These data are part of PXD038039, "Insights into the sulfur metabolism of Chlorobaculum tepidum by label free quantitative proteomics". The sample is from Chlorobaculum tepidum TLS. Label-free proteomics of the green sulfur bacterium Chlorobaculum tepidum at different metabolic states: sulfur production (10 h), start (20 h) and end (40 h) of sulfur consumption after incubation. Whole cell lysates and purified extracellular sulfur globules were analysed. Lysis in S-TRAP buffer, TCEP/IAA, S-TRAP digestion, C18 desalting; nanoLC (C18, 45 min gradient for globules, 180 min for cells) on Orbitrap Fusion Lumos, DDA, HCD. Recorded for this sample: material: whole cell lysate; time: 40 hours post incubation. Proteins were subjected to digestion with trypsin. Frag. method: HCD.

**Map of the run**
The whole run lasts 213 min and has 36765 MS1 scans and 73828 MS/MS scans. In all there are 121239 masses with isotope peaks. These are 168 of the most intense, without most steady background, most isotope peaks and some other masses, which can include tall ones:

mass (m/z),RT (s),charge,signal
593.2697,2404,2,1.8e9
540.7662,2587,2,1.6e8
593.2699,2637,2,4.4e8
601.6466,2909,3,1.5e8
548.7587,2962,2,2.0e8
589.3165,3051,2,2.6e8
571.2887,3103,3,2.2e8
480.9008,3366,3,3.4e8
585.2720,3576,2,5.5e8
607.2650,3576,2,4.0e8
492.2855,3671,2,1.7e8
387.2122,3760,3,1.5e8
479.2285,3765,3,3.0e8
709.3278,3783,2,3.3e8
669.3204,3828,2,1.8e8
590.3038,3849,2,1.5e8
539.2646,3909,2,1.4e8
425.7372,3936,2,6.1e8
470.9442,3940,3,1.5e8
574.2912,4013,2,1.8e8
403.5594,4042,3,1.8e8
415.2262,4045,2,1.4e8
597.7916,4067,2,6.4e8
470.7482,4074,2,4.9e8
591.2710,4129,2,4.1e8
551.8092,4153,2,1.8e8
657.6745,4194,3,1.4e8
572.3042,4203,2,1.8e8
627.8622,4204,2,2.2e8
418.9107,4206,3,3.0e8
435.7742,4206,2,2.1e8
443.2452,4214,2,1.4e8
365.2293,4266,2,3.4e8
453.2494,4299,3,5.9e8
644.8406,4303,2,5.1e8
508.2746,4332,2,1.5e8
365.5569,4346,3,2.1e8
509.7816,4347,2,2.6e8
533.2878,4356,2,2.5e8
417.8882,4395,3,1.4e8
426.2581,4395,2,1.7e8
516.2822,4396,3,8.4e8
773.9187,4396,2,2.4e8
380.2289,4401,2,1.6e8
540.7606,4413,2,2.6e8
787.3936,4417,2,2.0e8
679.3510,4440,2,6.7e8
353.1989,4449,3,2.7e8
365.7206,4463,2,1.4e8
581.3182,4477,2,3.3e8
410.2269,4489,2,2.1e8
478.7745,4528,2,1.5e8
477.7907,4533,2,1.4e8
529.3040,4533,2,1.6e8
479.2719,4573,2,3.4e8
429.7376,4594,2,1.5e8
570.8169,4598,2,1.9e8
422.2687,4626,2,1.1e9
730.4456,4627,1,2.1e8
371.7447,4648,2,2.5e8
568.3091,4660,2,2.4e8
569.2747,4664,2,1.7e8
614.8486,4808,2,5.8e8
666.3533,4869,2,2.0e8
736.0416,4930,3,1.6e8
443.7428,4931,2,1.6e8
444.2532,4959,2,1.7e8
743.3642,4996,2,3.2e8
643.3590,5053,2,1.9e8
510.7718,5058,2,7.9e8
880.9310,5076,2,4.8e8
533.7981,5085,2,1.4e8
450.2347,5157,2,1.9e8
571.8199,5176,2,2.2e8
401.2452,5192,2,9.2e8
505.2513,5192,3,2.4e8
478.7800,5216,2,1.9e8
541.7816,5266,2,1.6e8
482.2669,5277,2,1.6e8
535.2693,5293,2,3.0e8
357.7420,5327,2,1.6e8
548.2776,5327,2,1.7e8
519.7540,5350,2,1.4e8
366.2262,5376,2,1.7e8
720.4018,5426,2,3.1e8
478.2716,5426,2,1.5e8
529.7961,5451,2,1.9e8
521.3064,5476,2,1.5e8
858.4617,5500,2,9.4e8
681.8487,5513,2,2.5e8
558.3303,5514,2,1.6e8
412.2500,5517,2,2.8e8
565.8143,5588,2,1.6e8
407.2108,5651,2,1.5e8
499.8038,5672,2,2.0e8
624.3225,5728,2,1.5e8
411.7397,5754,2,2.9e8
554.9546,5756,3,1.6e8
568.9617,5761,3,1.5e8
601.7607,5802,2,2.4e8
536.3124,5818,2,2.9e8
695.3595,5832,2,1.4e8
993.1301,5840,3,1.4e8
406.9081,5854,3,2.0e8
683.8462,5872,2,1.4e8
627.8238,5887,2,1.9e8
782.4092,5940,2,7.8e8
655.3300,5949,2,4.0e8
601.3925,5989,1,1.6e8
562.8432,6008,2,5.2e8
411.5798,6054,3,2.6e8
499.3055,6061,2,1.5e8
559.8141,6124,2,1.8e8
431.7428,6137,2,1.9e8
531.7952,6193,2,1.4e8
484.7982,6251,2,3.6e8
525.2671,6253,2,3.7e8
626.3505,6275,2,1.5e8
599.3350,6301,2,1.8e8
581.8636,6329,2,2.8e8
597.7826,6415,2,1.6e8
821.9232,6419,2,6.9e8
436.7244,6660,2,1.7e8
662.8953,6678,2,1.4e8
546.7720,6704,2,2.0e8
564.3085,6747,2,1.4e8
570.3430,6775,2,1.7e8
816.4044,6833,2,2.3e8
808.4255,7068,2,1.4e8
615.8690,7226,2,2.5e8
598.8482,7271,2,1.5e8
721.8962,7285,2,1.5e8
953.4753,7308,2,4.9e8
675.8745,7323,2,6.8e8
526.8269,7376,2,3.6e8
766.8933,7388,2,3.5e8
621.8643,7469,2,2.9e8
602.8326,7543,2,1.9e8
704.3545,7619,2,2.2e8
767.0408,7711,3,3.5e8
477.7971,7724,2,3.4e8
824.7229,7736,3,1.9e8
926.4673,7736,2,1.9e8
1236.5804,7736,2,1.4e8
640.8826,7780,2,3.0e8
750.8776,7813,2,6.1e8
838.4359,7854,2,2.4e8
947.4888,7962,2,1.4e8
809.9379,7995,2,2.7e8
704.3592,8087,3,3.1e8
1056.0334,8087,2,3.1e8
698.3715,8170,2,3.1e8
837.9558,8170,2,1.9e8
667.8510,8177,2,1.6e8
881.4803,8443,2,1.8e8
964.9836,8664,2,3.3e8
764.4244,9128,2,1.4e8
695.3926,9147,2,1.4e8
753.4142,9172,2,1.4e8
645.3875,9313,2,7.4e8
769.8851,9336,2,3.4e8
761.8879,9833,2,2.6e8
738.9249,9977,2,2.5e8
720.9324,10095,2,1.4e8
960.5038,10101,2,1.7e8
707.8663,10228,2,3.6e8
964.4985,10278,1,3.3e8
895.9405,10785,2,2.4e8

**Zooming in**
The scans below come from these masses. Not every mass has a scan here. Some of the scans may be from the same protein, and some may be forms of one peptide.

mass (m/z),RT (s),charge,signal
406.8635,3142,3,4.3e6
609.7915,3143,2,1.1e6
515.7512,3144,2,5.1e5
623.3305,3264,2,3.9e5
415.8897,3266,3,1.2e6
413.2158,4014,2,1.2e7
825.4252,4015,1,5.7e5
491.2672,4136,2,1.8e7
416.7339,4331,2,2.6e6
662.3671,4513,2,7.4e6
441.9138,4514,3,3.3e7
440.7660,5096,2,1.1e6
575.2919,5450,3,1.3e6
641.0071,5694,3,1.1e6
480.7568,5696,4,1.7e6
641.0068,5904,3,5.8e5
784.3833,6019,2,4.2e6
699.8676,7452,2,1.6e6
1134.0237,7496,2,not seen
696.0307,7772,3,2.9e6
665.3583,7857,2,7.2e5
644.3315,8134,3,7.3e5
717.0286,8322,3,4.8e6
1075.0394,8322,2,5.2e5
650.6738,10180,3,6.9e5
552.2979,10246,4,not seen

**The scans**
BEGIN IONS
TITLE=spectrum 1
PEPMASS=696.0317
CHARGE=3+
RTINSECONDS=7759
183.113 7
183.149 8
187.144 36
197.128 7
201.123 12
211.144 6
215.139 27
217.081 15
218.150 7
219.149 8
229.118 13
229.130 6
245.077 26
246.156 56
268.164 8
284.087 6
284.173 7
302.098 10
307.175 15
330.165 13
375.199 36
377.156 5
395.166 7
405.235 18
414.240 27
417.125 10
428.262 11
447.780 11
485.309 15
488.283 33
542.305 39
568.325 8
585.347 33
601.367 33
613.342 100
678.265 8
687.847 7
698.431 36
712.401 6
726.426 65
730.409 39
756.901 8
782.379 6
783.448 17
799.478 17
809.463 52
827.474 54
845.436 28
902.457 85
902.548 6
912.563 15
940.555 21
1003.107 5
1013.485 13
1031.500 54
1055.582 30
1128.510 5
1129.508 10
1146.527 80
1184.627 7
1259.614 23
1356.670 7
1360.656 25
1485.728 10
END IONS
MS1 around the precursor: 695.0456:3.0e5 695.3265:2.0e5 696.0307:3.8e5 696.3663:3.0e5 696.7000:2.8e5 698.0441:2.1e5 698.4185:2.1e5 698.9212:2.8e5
Peaks accounted for: 187.144 int. IT-CO | 197.128 int. IT-H2O | 201.123 int. ID-CO | 215.139 int. IT | 217.081 int. DE-CO | 229.118 int. ID | 229.130 y_2-NH3 | 245.077 int. DE | 246.156 y_2 | 284.087 int. DEG-H2O | 302.098 int. DEG | 307.175 b_6++ | 330.165 int. TID | 375.199 y_3 | 405.235 b_8-H2O++ | 414.240 b_8++ | 417.125 int. DEGD | 428.262 b_4 | 488.283 y_4 | 542.305 b_5 | 585.347 a_6 | 601.367 y_5 | 613.342 b_6 | 698.431 a_7 | 712.401 y_6-H2O | 726.426 b_7 | 730.409 y_6 | 799.478 a_8 | 809.463 b_8-H2O | 827.474 b_8 | 845.436 y_7 | 902.457 y_8 | 912.563 a_9 | 940.555 b_9 | 1013.485 y_9-H2O | 1031.500 y_9 | 1055.582 b_10 | 1128.510 y_10-H2O | 1129.508 y_10-NH3 | 1146.527 y_10 | 1184.627 b_11 | 1259.614 y_11 | 1356.670 b_13 | 1360.656 y_12 | 1485.728 b_14
Sequence: RTGINAITIDEGDELIEAR
Estimated probability: 99%
Source protein: DNA gyrase subunit A (gyrA, Q8KG27)

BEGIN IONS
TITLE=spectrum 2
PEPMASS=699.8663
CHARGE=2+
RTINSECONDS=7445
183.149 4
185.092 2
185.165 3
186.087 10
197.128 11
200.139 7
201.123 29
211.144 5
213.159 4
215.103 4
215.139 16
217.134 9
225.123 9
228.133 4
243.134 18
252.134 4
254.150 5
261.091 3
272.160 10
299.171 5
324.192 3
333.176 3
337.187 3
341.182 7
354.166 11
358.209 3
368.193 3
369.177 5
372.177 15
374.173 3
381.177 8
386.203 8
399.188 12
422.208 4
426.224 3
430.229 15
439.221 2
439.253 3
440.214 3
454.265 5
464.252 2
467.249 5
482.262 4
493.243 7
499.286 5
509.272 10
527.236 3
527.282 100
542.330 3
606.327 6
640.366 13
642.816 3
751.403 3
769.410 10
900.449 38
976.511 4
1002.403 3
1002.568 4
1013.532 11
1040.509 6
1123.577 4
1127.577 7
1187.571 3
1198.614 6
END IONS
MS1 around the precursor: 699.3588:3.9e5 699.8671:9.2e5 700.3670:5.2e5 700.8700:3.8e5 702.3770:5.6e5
Peaks accounted for: 183.149 int. LP-CO | 186.087 int. AN | 200.139 int. NI-CO | 201.123 b_2 | 211.144 int. LP | 215.139 int. EL-CO | 225.123 int. EL-H2O | 228.133 int. NI | 243.134 int. EL | 252.134 int. PPG | 254.150 b_3-H2O | 261.091 int. ME | 272.160 b_3 | 299.171 int. LAN | 333.176 y_3 | 358.209 a_4 | 368.193 b_4-H2O | 369.177 b_4-NH3 | 374.173 int. IME | 381.177 int. PPGE | 386.203 b_4 | 430.229 y_4 | 482.262 b_5-NH3 | 499.286 b_5 | 509.272 y_5-H2O | 527.282 y_5 | 640.366 y_6 | 751.403 y_7-H2O | 769.410 y_7 | 900.449 y_8 | 1013.532 y_9 | 1123.577 b_11 | 1127.577 y_10 | 1198.614 y_11
Sequence: SLANIMELPPGEK
Estimated probability: 99%
Source protein: DNA gyrase subunit A (gyrA, Q8KG27)

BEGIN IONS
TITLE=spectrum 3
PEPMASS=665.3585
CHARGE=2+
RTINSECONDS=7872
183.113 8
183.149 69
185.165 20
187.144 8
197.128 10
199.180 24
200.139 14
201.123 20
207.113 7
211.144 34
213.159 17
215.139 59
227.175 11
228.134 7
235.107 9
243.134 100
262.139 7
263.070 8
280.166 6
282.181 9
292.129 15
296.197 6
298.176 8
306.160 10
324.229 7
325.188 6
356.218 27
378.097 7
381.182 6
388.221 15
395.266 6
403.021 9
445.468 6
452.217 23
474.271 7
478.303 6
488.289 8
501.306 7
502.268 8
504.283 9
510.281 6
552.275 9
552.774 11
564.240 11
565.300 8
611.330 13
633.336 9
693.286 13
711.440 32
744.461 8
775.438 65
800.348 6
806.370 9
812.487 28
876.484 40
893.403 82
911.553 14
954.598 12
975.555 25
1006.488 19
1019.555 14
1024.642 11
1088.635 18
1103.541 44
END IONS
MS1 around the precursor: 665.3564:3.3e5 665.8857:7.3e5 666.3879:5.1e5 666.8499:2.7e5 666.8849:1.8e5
Peaks accounted for: 199.180 a_2 | 227.175 b_2 | 280.166 int. PIS-H2O | 298.176 int. PIS | 306.160 y_2 | 324.229 b_3 | 552.275 y_9++ | 552.774 y_9++ M+1 | 564.240 y_4 | 693.286 y_5 | 806.370 y_6 | 893.403 y_7 | 1006.488 y_8 | 1103.541 y_9
Sequence: ILPISIEEEMR
Estimated probability: 99%
Source protein: DNA gyrase subunit A (gyrA, Q8KG27)
Likely co-fragmented peptide: IEIVTPLIAM(ox)SK [z=2] - 243.134 b_2 | 356.218 b_3 | 381.182 y_3 | 452.217 y_4 | 565.300 y_5 | 775.438 y_7 | 876.484 y_8 | 975.555 y_9 | 1088.635 y_10

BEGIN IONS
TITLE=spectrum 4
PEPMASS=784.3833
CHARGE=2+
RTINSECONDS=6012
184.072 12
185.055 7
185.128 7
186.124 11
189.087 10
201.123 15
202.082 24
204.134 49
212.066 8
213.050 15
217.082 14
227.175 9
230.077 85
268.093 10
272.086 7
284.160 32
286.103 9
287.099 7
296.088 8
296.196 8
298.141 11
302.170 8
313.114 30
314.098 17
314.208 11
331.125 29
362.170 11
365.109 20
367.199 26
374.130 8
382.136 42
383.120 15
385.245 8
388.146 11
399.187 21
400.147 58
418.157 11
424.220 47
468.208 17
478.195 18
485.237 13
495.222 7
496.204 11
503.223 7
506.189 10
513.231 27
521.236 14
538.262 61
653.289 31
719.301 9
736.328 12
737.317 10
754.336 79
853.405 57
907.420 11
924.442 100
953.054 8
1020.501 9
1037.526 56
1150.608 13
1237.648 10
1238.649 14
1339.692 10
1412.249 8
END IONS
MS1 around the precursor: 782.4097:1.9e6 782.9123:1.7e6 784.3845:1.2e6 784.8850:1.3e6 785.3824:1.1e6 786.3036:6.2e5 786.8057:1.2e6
Peaks accounted for: 185.128 int. LA | 186.124 y_2-H2O | 189.087 int. TS | 201.123 int. SL | 202.082 a_2 | 204.134 y_2 | 212.066 b_2-H2O | 213.050 b_2-NH3 | 217.082 int. DT | 227.175 int. LL | 230.077 b_2 | 284.160 int. TSL-H2O | 287.099 int. DNG | 296.196 int. SLL-H2O | 302.170 int. TSL | 313.114 b_3-H2O | 314.098 b_3-NH3 | 314.208 int. SLL | 331.125 b_3 | 367.199 y_3 | 385.245 int. SLLA | 388.146 int. TDNG | 400.147 b_4-H2O | 418.157 b_4 | 424.220 y_4 | 513.231 b_5-H2O | 521.236 y_5-NH3 | 538.262 y_5 | 653.289 y_6 | 736.328 y_7-H2O | 754.336 y_7 | 853.405 y_8 | 907.420 y_9-NH3 | 924.442 y_9 | 1020.501 y_10-NH3 | 1037.526 y_10 | 1150.608 y_11 | 1237.648 y_12 | 1238.649 y_12 M+1
Sequence: NDTSLLAVTDNGYGK
Estimated probability: 99%
Source protein: DNA gyrase subunit A (gyrA, Q8KG27)

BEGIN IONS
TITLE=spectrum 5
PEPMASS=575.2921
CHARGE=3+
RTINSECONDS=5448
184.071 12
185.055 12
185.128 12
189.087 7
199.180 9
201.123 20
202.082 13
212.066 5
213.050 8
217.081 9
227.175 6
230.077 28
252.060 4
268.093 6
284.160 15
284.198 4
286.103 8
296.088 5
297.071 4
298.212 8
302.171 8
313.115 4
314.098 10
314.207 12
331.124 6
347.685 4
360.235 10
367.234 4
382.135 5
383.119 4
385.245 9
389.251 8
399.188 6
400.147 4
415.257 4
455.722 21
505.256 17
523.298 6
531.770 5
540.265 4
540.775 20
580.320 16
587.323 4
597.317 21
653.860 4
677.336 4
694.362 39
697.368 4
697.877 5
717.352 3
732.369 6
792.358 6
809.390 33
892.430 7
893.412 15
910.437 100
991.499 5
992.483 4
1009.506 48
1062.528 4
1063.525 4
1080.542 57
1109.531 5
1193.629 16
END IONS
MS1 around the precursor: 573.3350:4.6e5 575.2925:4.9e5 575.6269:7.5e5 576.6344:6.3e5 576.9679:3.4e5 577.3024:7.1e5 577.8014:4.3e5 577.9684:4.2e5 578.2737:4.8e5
Compared with scan 4, this peptide measures about 156.10 Da heavier. The peaks in common include scan 4's b_2 and b_3. Shifted by that mass: that scan's y_2 to 360.235 (y_3 here), y_3 to 523.298 (y_4 here), y_4 to 580.320 (y_5 here), y_5 to 694.362 (y_6 here), y_6 to 809.390 (y_7 here).
Peaks accounted for: 185.128 int. LA | 189.087 int. TS | 199.180 int. LL-CO | 201.123 int. SL | 202.082 a_2 | 212.066 b_2-H2O | 213.050 b_2-NH3 | 217.081 int. DT | 227.175 int. LL | 230.077 b_2 | 284.160 int. TSL-H2O | 284.198 int. LAV | 298.212 int. LLA | 302.171 int. TSL | 313.115 b_3-H2O | 314.098 b_3-NH3 | 314.207 int. SLL | 331.124 b_3 | 347.685 y_6++ | 360.235 y_3 | 385.245 int. SLLA | 400.147 b_4-H2O | 415.257 int. TSLL | 455.722 y_8++ | 505.256 y_9++ | 523.298 y_4 | 531.770 y_10-H2O++ | 540.775 y_10++ | 580.320 y_5 | 597.317 y_11++ | 653.860 y_12++ | 677.336 y_6-NH3 | 694.362 y_6 | 697.368 y_13++ | 792.358 y_7-NH3 | 809.390 y_7 | 892.430 y_8-H2O | 893.412 y_8-NH3 | 910.437 y_8 | 991.499 y_9-H2O | 992.483 y_9-NH3 | 1009.506 y_9 | 1062.528 y_10-H2O | 1063.525 y_10-NH3 | 1080.542 y_10 | 1193.629 y_11
Sequence: NDTSLLAVTDNGYGKR
Estimated probability: 99%
Source protein: DNA gyrase subunit A (gyrA, Q8KG27)

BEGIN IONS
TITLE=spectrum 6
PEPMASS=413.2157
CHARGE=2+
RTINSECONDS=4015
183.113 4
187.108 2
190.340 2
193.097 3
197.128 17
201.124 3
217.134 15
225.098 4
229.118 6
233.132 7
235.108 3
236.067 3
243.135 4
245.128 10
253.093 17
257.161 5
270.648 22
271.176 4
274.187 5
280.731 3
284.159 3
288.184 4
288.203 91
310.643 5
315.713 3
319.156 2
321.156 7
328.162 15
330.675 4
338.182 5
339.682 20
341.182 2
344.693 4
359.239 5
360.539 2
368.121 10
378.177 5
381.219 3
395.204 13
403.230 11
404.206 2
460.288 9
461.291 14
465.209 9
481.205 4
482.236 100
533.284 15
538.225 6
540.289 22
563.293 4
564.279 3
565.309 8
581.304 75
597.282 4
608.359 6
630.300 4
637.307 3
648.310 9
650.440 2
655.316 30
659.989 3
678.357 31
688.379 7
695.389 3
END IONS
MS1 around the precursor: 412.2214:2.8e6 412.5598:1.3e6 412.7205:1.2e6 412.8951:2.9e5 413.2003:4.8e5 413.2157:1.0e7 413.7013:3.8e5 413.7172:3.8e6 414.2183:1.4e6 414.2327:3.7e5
Peaks accounted for: 187.108 int. VS | 197.128 int. PV | 217.134 a_2 | 245.128 b_2 | 284.159 int. PVS | 321.156 y_2-NH3 | 330.675 y_6-H2O++ | 338.182 y_2 | 339.682 y_6++ | 341.182 int. PVSG | 378.177 y_3-NH3 | 395.204 y_3 | 465.209 y_4-NH3 | 482.236 y_4 | 563.293 y_5-H2O | 564.279 y_5-NH3 | 581.304 y_5 | 678.357 y_6
Sequence: FPVSGYR
Estimated probability: 99%
Source protein: DNA gyrase subunit A (gyrA, Q8KG27)

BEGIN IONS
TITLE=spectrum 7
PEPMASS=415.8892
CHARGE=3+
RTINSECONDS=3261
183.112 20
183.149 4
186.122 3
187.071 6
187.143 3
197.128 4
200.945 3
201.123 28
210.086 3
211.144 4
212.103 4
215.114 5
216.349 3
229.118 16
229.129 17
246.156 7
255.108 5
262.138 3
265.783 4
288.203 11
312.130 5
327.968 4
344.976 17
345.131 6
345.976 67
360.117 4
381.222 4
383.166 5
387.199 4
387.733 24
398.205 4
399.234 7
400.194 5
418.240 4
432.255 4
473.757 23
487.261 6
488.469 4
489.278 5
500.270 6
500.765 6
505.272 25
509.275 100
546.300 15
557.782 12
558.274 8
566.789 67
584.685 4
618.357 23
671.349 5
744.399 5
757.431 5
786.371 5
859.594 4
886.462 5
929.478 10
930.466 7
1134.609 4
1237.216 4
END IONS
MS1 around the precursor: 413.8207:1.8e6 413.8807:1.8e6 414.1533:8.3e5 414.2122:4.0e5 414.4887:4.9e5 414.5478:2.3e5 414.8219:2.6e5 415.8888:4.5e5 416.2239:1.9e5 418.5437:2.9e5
Peaks accounted for: 187.071 int. DA | 201.123 a_2 | 229.118 b_2 | 229.129 y_2-NH3 | 246.156 y_2 | 387.733 y_7++ | 400.194 int. AGDR | 418.240 y_4 | 473.757 y_9++ | 487.261 y_5-H2O | 500.270 y_10-H2O++ | 505.272 y_5 | 509.275 y_10++ | 557.782 y_11-H2O++ | 558.274 y_11-NH3++ | 566.789 y_11++ | 618.357 y_6 | 757.431 y_7-NH3 | 929.478 y_9-NH3
Sequence: LDAGDRISATAR
Estimated probability: 99%
Source protein: DNA gyrase subunit A (gyrA, Q8KG27)

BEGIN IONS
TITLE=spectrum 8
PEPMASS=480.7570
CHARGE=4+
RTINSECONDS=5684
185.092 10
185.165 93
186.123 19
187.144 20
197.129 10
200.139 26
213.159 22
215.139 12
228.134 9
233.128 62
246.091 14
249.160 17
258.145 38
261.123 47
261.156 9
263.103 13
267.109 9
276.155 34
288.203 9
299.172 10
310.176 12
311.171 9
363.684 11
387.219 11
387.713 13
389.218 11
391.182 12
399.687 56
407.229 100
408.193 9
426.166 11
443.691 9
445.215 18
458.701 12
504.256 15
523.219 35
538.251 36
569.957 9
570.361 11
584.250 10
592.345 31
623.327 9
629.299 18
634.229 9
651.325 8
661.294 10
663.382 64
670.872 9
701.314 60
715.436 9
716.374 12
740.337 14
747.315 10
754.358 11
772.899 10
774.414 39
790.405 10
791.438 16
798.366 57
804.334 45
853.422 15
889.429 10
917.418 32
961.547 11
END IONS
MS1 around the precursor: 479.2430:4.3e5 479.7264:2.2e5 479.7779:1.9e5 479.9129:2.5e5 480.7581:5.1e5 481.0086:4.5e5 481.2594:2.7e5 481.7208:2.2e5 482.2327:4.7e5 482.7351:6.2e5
Peaks accounted for: 185.165 a_2 | 213.159 b_2 | 299.172 int. GLQ | 310.176 y_2 | 387.713 y_7-NH3++ | 389.218 y_3-H2O | 407.229 y_3 | 569.957 y_15+++ | 592.345 y_5 | 663.382 y_6 | 670.872 y_12++ | 772.899 y_14++ | 774.414 y_7-NH3 | 791.438 y_7 | 961.547 y_9
Sequence: VLYGM(ox)HELGLQAGKPYK
Estimated probability: 99%
Source protein: DNA gyrase subunit A (gyrA, Q8KG27)

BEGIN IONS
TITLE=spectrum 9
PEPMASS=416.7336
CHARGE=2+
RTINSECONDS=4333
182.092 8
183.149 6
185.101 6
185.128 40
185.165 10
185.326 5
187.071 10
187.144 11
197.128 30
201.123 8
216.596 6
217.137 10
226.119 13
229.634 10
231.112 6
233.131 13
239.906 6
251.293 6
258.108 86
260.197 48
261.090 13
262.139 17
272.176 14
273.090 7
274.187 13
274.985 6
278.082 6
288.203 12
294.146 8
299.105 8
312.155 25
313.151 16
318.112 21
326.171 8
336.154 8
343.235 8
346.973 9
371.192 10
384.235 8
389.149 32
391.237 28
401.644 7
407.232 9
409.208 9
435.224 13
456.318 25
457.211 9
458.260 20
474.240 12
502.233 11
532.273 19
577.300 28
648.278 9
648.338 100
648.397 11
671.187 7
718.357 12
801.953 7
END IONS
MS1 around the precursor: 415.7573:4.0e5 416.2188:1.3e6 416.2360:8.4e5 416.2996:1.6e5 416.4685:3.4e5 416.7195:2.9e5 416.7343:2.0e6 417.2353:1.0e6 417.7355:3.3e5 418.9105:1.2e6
Peaks accounted for: 185.128 b_2 | 258.108 int. AGE | 260.197 y_2 | 318.112 int. GEM | 371.192 int. IAGE | 389.149 int. AGEM | 391.237 y_3 | 577.300 y_5 | 648.338 y_6
Sequence: AIAGEMLK
Estimated probability: 90%
Source protein: DNA gyrase subunit A (gyrA, Q8KG27)

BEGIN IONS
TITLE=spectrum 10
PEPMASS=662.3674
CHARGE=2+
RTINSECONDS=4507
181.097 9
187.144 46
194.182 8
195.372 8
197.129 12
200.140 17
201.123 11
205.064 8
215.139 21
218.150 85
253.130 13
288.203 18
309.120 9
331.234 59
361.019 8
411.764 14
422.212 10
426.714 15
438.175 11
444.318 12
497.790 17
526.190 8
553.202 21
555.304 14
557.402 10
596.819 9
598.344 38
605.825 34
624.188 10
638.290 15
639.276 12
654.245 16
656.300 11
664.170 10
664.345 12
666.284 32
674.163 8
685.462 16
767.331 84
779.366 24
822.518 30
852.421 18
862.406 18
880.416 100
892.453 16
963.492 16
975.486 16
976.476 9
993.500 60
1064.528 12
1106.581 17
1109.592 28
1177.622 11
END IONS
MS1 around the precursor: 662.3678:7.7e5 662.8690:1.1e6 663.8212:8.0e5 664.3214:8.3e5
Peaks accounted for: 187.144 a_2 | 197.129 b_2-H2O | 200.140 y_2-H2O | 201.123 y_2-NH3 | 215.139 b_2 | 218.150 y_2 | 331.234 y_3 | 411.764 y_7++ | 438.175 int. GDHQ | 444.318 y_4 | 497.790 y_9++ | 555.304 y_10++ | 557.402 y_5 | 596.819 y_11-H2O++ | 605.825 y_11++ | 639.276 b_6 | 685.462 y_6 | 767.331 b_7 | 822.518 y_7 | 852.421 a_8 | 862.406 b_8-H2O | 880.416 b_8 | 975.486 b_9-H2O | 976.476 b_9-NH3 | 993.500 b_9 | 1106.581 b_10 | 1109.592 y_10 | 1177.622 b_11
Sequence: LTDGDHQIILAK
Estimated probability: 99%
Source protein: DNA gyrase subunit A (gyrA, Q8KG27)

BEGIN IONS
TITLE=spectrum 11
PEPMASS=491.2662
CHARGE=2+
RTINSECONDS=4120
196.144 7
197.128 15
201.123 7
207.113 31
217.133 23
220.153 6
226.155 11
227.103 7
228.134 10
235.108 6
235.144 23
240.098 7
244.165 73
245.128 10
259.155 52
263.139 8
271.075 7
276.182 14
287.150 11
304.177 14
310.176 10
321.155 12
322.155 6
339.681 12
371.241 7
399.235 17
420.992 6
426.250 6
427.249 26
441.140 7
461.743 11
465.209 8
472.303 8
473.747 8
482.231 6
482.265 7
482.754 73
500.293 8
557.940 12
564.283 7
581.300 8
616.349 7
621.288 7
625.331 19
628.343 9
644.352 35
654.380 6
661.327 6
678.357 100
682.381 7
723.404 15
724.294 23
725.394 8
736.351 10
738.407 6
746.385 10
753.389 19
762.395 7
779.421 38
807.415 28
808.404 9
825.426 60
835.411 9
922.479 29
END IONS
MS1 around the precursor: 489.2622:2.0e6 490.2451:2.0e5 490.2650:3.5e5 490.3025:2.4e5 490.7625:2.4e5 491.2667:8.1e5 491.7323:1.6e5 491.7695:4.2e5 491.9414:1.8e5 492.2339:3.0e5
Compared with scan 6, the neutral mass is about 156.10 Da heavier. The peaks in common include scan 6's y_4, y_5, y_6 and y_6++.
Peaks accounted for: 276.182 a_2 | 287.150 b_2-NH3 | 304.177 b_2 | 321.155 y_2-NH3 | 339.681 y_6++ | 465.209 y_4-NH3 | 472.303 a_4 | 482.231 y_4 | 482.265 precursor-H2O++ | 482.754 precursor-NH3++ | 500.293 b_4 | 564.283 y_5-NH3 | 581.300 y_5 | 644.352 b_6 | 661.327 y_6-NH3 | 678.357 y_6 | 779.421 a_7 | 807.415 b_7 | 808.404 y_7-NH3 | 825.426 y_7
Sequence: RFPVSGYR
Estimated probability: 99%
Source protein: DNA gyrase subunit A (gyrA, Q8KG27)

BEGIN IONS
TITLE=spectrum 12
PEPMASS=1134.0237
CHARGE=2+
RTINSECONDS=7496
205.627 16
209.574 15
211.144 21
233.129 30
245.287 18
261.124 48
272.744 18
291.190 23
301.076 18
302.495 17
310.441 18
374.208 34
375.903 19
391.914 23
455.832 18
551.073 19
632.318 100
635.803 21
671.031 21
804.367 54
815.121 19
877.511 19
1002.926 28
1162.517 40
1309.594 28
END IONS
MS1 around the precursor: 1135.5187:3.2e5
Peaks accounted for: 211.144 int. PL | 233.129 a_2 | 261.124 b_2 | 374.208 b_3 | 632.318 y_6 | 804.367 y_8 | 1162.517 y_12 | 1309.594 y_13
Sequence: YPLIDGQGNFGSVDGDSPAAMR
Estimated probability: 90%
Source protein: DNA gyrase subunit A (gyrA, Q8KG27)

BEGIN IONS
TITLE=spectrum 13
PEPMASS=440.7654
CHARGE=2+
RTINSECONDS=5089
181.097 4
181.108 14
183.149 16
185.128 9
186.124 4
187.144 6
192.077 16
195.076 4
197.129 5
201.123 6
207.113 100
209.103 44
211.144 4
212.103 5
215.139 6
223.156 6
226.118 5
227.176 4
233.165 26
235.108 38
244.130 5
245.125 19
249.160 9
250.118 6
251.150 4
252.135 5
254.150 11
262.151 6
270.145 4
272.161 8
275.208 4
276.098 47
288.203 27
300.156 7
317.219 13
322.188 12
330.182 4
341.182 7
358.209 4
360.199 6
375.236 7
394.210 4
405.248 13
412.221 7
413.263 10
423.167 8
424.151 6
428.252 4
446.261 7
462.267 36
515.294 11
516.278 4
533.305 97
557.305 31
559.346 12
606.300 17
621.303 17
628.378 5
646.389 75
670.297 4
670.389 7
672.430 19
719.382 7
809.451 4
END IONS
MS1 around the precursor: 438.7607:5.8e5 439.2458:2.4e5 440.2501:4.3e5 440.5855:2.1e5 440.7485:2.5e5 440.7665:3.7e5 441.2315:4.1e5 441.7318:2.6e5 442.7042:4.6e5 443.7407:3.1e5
Peaks accounted for: 181.108 a_2 | 209.103 b_2 | 317.219 y_3 | 322.188 b_3 | 405.248 y_7++ | 428.252 y_4-H2O | 446.261 y_4 | 559.346 y_5 | 672.430 y_6
Sequence: AHILEGLK
Estimated probability: 90%
Source protein: DNA gyrase subunit A (gyrA, Q8KG27)

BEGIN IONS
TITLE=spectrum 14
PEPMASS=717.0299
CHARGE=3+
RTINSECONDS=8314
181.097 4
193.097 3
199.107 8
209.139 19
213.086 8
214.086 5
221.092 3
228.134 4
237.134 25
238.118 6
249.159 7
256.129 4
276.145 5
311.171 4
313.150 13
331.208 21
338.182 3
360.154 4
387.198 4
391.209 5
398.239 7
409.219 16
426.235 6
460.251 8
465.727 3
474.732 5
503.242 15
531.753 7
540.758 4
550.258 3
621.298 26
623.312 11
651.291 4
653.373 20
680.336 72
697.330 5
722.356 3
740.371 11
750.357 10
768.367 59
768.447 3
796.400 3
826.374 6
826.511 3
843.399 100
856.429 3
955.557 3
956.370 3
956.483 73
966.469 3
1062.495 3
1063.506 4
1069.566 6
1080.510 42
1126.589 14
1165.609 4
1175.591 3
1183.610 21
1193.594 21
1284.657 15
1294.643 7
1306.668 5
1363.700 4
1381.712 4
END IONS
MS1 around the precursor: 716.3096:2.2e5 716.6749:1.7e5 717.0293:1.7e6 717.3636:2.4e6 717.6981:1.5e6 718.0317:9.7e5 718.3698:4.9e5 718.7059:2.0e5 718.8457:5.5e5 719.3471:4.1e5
Peaks accounted for: 181.097 int. PT-H2O | 193.097 int. YG-CO | 199.107 int. PT | 209.139 a_2 | 213.086 int. PD | 221.092 int. YG | 228.134 int. GGI | 237.134 b_2 | 238.118 int. PTG-H2O | 256.129 int. PTG | 313.150 int. PTGG | 331.208 y_3 | 338.182 b_3 | 360.154 int. PDF | 391.209 b_4-H2O | 409.219 b_4 | 426.235 int. PTGGI | 460.251 y_4 | 474.732 b_9-H2O++ | 503.242 b_10-H2O++ | 531.753 b_11-H2O++ | 540.758 b_11++ | 621.298 b_6 | 623.312 y_5 | 680.336 y_6 | 740.371 a_7 | 750.357 b_7-H2O | 768.367 b_7 | 826.374 y_7-NH3 | 843.399 y_7 | 956.483 y_8 | 966.469 b_9 | 1062.495 b_11-H2O | 1063.506 b_11-H2O M+1 | 1069.566 y_9 | 1080.510 b_11 | 1126.589 y_10 | 1165.609 y_11-H2O | 1175.591 b_12-H2O | 1183.610 y_11 | 1193.594 b_12 | 1284.657 y_12 | 1306.668 b_13 | 1363.700 y_13-H2O | 1381.712 y_13
Sequence: HVTAPDFPTGGIIYGYEGVR
Estimated probability: 99%
Source protein: DNA gyrase subunit A (gyrA, Q8KG27)
Likely co-fragmented peptide: FM(ox)SVGEKVDDLDVFYPDR [z=3] - 387.198 y_3 | 550.258 y_4 | 697.330 y_5 | 796.400 y_6

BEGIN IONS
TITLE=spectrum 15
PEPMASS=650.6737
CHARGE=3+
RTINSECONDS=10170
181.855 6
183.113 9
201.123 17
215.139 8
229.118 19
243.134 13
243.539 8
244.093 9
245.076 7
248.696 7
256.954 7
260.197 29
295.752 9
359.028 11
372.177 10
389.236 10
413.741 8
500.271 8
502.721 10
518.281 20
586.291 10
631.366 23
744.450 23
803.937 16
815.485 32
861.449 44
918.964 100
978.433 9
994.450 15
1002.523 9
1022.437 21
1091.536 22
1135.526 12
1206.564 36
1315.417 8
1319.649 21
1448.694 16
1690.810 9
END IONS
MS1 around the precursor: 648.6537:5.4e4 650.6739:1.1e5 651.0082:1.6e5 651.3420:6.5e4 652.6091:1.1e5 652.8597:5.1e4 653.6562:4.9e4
Peaks accounted for: 201.123 a_2 | 215.139 int. TL | 229.118 b_2 | 243.134 int. IE | 245.076 int. DE | 260.197 y_2 | 372.177 int. IEE | 389.236 y_3 | 500.271 y_4-H2O | 502.721 b_8-H2O++ | 518.281 y_4 | 631.366 y_5 | 744.450 y_6 | 803.937 y_13++ | 815.485 y_7 | 861.449 y_14++ | 918.964 y_15++ | 994.450 a_8 | 1022.437 b_8 | 1135.526 b_9 | 1206.564 b_10 | 1319.649 b_11 | 1690.810 b_14
Sequence: IDDEYRETLALIEELK
Estimated probability: 99%
Source protein: DNA gyrase subunit A (gyrA, Q8KG27)

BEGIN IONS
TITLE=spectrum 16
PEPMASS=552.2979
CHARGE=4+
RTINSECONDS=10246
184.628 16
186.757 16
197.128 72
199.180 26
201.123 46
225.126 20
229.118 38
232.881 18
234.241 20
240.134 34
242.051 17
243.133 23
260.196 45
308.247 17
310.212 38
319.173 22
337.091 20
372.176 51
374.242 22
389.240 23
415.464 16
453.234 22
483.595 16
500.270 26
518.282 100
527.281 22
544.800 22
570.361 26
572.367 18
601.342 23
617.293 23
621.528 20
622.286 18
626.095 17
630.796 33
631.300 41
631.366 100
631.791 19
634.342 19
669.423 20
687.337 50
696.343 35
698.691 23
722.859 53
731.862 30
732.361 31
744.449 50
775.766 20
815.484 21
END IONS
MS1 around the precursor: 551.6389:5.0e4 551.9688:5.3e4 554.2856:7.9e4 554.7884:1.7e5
Compared with scan 15, this peptide measures about 256.16 Da heavier. Recurring here: scan 15's y_2, y_3, y_4, y_5, y_6 and y_7.
Peaks accounted for: 201.123 int. ID-CO | 229.118 int. ID | 240.134 b_2-NH3 | 243.133 int. IE | 260.196 y_2 | 372.176 int. IEE | 389.240 y_3 | 500.270 y_4-H2O | 518.282 y_4 | 630.796 b_10-H2O++ | 631.300 b_10-H2O++ M+1 | 631.366 y_5 | 687.337 b_11-H2O++ | 696.343 b_11++ | 722.859 b_12-H2O++ | 731.862 b_12++ | 732.361 b_12++ M+1 | 744.449 y_6 | 815.484 y_7
Sequence: QKIDDEYRETLALIEELK
Estimated probability: 90%
Source protein: DNA gyrase subunit A (gyrA, Q8KG27)

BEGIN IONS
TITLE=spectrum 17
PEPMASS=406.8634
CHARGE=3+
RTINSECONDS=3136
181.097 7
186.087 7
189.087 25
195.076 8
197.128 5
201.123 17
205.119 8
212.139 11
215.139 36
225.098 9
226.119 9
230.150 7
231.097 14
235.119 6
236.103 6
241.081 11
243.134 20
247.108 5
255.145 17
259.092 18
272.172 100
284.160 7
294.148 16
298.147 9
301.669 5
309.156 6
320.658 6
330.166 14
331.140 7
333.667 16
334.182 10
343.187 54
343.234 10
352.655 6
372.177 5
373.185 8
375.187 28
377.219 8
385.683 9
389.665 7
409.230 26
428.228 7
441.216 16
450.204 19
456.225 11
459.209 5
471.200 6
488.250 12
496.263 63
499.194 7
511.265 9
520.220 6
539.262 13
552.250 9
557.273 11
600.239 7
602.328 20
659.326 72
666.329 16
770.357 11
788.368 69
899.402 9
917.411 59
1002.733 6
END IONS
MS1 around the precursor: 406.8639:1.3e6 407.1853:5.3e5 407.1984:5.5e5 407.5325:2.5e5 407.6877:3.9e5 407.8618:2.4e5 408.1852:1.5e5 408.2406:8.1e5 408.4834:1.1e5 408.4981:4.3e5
Peaks accounted for: 189.087 b_2 | 201.123 int. SL | 205.119 y_3++ | 215.139 int. LE-CO | 225.098 int. SH | 231.097 int. EE-CO | 235.119 int. HP | 241.081 int. EE-H2O | 243.134 int. LE | 255.145 y_2-NH3 | 259.092 int. EE | 272.172 y_2 | 284.160 b_3-H2O | 330.166 y_5++ | 372.177 int. LEE | 385.683 y_6-H2O++ | 409.230 y_3 | 450.204 y_7-H2O++ | 459.209 y_7++ | 496.263 y_4 | 659.326 y_5 | 770.357 y_6-H2O | 788.368 y_6 | 899.402 y_7-H2O | 917.411 y_7
Sequence: TSLEEYSHPR
Estimated probability: 99%
Source protein: DNA gyrase subunit A (gyrA, Q8KG27)

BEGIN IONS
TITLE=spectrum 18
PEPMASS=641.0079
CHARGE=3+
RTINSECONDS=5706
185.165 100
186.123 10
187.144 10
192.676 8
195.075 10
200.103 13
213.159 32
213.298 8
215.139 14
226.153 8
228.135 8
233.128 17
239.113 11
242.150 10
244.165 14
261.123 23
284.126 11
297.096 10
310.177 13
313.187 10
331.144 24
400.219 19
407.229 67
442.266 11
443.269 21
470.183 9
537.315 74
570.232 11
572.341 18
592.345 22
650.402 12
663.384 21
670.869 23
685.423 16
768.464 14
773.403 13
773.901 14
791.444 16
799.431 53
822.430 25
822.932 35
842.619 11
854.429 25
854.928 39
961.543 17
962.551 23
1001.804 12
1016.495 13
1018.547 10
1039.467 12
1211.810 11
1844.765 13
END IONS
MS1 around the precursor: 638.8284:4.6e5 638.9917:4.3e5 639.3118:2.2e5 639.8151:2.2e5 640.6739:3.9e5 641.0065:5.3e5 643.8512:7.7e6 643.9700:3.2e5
Peaks accounted for: 185.165 a_2 | 213.159 b_2 | 310.177 y_2 | 313.187 int. LQA | 407.229 y_3 | 592.345 y_5 | 663.384 y_6 | 670.869 y_12++ | 791.444 y_7 | 822.430 y_15-CH4SO++ | 822.932 y_15-CH4SO++ M+1 | 854.429 y_15++ | 854.928 y_15++ M+1 | 961.543 y_9 | 962.551 y_9 M+1 | 1016.495 b_9
Sequence: VLYGM(ox)HELGLQAGKPYK selected as M+1
Estimated probability: 99%
Source protein: DNA gyrase subunit A (gyrA, Q8KG27)

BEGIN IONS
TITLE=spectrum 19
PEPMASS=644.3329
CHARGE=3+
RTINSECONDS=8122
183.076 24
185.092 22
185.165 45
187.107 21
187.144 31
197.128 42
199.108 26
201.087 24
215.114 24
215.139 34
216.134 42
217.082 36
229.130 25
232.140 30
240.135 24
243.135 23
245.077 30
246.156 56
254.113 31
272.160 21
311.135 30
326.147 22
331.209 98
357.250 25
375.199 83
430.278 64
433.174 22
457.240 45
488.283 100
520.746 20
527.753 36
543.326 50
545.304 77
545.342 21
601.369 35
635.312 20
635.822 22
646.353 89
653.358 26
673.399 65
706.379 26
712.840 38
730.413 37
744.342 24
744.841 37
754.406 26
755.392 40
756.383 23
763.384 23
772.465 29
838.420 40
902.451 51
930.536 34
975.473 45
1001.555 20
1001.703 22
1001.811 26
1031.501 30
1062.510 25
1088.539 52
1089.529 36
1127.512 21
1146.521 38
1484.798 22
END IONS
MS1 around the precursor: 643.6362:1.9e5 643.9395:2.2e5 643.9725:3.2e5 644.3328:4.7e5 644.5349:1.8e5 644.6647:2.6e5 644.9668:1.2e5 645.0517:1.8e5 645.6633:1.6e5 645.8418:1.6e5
Peaks accounted for: 229.130 y_2-NH3 | 246.156 y_2 | 272.160 b_3 | 375.199 y_3 | 457.240 b_5 | 488.283 y_4 | 601.369 y_5 | 653.358 b_7-H2O | 730.413 y_6 | 902.451 y_8 | 1031.501 y_9 | 1146.521 y_10
Sequence: TGINAITIDEGDELIEAR selected as M+1
Estimated probability: 99%
Source protein: DNA gyrase subunit A (gyrA, Q8KG27)

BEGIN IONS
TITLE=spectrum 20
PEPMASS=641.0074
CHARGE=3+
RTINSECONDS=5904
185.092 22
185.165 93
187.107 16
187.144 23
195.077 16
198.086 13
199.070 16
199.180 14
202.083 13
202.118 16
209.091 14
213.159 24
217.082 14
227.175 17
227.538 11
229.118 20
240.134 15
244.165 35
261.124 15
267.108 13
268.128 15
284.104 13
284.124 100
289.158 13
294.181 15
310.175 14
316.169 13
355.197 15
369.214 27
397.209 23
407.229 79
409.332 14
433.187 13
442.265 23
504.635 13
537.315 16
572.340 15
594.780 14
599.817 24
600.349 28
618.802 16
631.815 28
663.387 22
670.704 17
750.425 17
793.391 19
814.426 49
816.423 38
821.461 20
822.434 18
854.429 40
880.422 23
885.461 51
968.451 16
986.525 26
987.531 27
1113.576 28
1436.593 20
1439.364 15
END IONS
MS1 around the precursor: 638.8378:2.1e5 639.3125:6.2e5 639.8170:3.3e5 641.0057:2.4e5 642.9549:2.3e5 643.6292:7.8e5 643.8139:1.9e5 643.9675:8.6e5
Peaks accounted for: 185.165 a_2 | 213.159 b_2 | 310.175 y_2 | 407.229 y_3 | 663.387 y_6 | 822.434 y_15-CH4SO++ | 854.429 y_15++
Sequence: VLYGM(ox)HELGLQAGKPYK selected as M+1
Estimated probability: 40%
Source protein: DNA gyrase subunit A (gyrA, Q8KG27), if the peptide is right

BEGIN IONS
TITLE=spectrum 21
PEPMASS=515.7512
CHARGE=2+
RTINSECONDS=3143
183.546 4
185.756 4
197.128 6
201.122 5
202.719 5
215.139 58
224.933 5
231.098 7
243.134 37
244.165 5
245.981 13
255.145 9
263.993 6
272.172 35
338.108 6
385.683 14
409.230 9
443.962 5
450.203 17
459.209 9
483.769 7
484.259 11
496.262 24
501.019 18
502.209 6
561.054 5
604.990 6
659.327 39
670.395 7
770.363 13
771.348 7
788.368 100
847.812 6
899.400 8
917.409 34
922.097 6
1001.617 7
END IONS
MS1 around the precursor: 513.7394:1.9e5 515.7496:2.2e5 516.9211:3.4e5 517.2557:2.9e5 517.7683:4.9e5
Relative to scan 17, this peptide measures about 188.08 Da lighter. Shared peaks include that scan's y_2, y_3, y_4, y_5, y_6, y_7 and y_7++.
Peaks accounted for: 215.139 a_2 | 243.134 b_2 | 255.145 y_2-NH3 | 272.172 y_2 | 385.683 y_6-H2O++ | 409.230 y_3 | 450.203 y_7-H2O++ | 459.209 y_7++ | 496.262 y_4 | 659.327 y_5 | 770.363 y_6-H2O | 771.348 y_6-NH3 | 788.368 y_6 | 899.400 y_7-H2O | 917.409 y_7
Sequence: LEEYSHPR
Estimated probability: 99%
Source protein: DNA gyrase subunit A (gyrA, Q8KG27)

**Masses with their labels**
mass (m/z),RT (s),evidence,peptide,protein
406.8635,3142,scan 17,TSLEEYSHPR,gyrA
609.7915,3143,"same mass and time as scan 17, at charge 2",TSLEEYSHPR,gyrA
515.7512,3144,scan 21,LEEYSHPR,gyrA
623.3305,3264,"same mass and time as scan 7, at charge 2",LDAGDRISATAR,gyrA
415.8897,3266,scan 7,LDAGDRISATAR,gyrA
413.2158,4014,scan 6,FPVSGYR,gyrA
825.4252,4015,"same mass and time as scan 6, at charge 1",FPVSGYR,gyrA
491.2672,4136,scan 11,RFPVSGYR,gyrA
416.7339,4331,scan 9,AIAGEMLK,gyrA
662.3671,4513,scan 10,LTDGDHQIILAK,gyrA
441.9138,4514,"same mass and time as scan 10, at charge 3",LTDGDHQIILAK,gyrA
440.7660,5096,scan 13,AHILEGLK,gyrA
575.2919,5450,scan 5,NDTSLLAVTDNGYGKR,gyrA
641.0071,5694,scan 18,VLYGM(ox)HELGLQAGKPYK selected as M+1,gyrA
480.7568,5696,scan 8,VLYGM(ox)HELGLQAGKPYK,gyrA
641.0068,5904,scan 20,VLYGM(ox)HELGLQAGKPYK selected as M+1 (only a guess),"gyrA, if the peptide is right"
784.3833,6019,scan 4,NDTSLLAVTDNGYGK,gyrA
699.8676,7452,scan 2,SLANIMELPPGEK,gyrA
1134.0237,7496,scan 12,YPLIDGQGNFGSVDGDSPAAMR,gyrA
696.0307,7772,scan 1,RTGINAITIDEGDELIEAR,gyrA
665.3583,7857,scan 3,ILPISIEEEMR,gyrA
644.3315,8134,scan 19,TGINAITIDEGDELIEAR selected as M+1,gyrA
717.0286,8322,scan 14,HVTAPDFPTGGIIYGYEGVR,gyrA
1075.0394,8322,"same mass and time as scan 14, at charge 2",HVTAPDFPTGGIIYGYEGVR,gyrA
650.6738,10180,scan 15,IDDEYRETLALIEELK,gyrA
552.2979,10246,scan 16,QKIDDEYRETLALIEELK,gyrA

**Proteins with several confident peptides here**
- Scans 1, 2, 3, 4, 5, 6, 7, 8, 9, 10, 11, 12, 13, 14, 15, 16, 17, 18, 19 and 21: 19 peptides of DNA gyrase subunit A (gyrA, Q8KG27). These scans cover residues 6-16, 46-62, 98-119, 127-134, 209-228, 375-382, 436-453, 515-522, 582-594, 622-662, 705-720 and 792-803 of its 826 residues. Scan 20 may belong here too.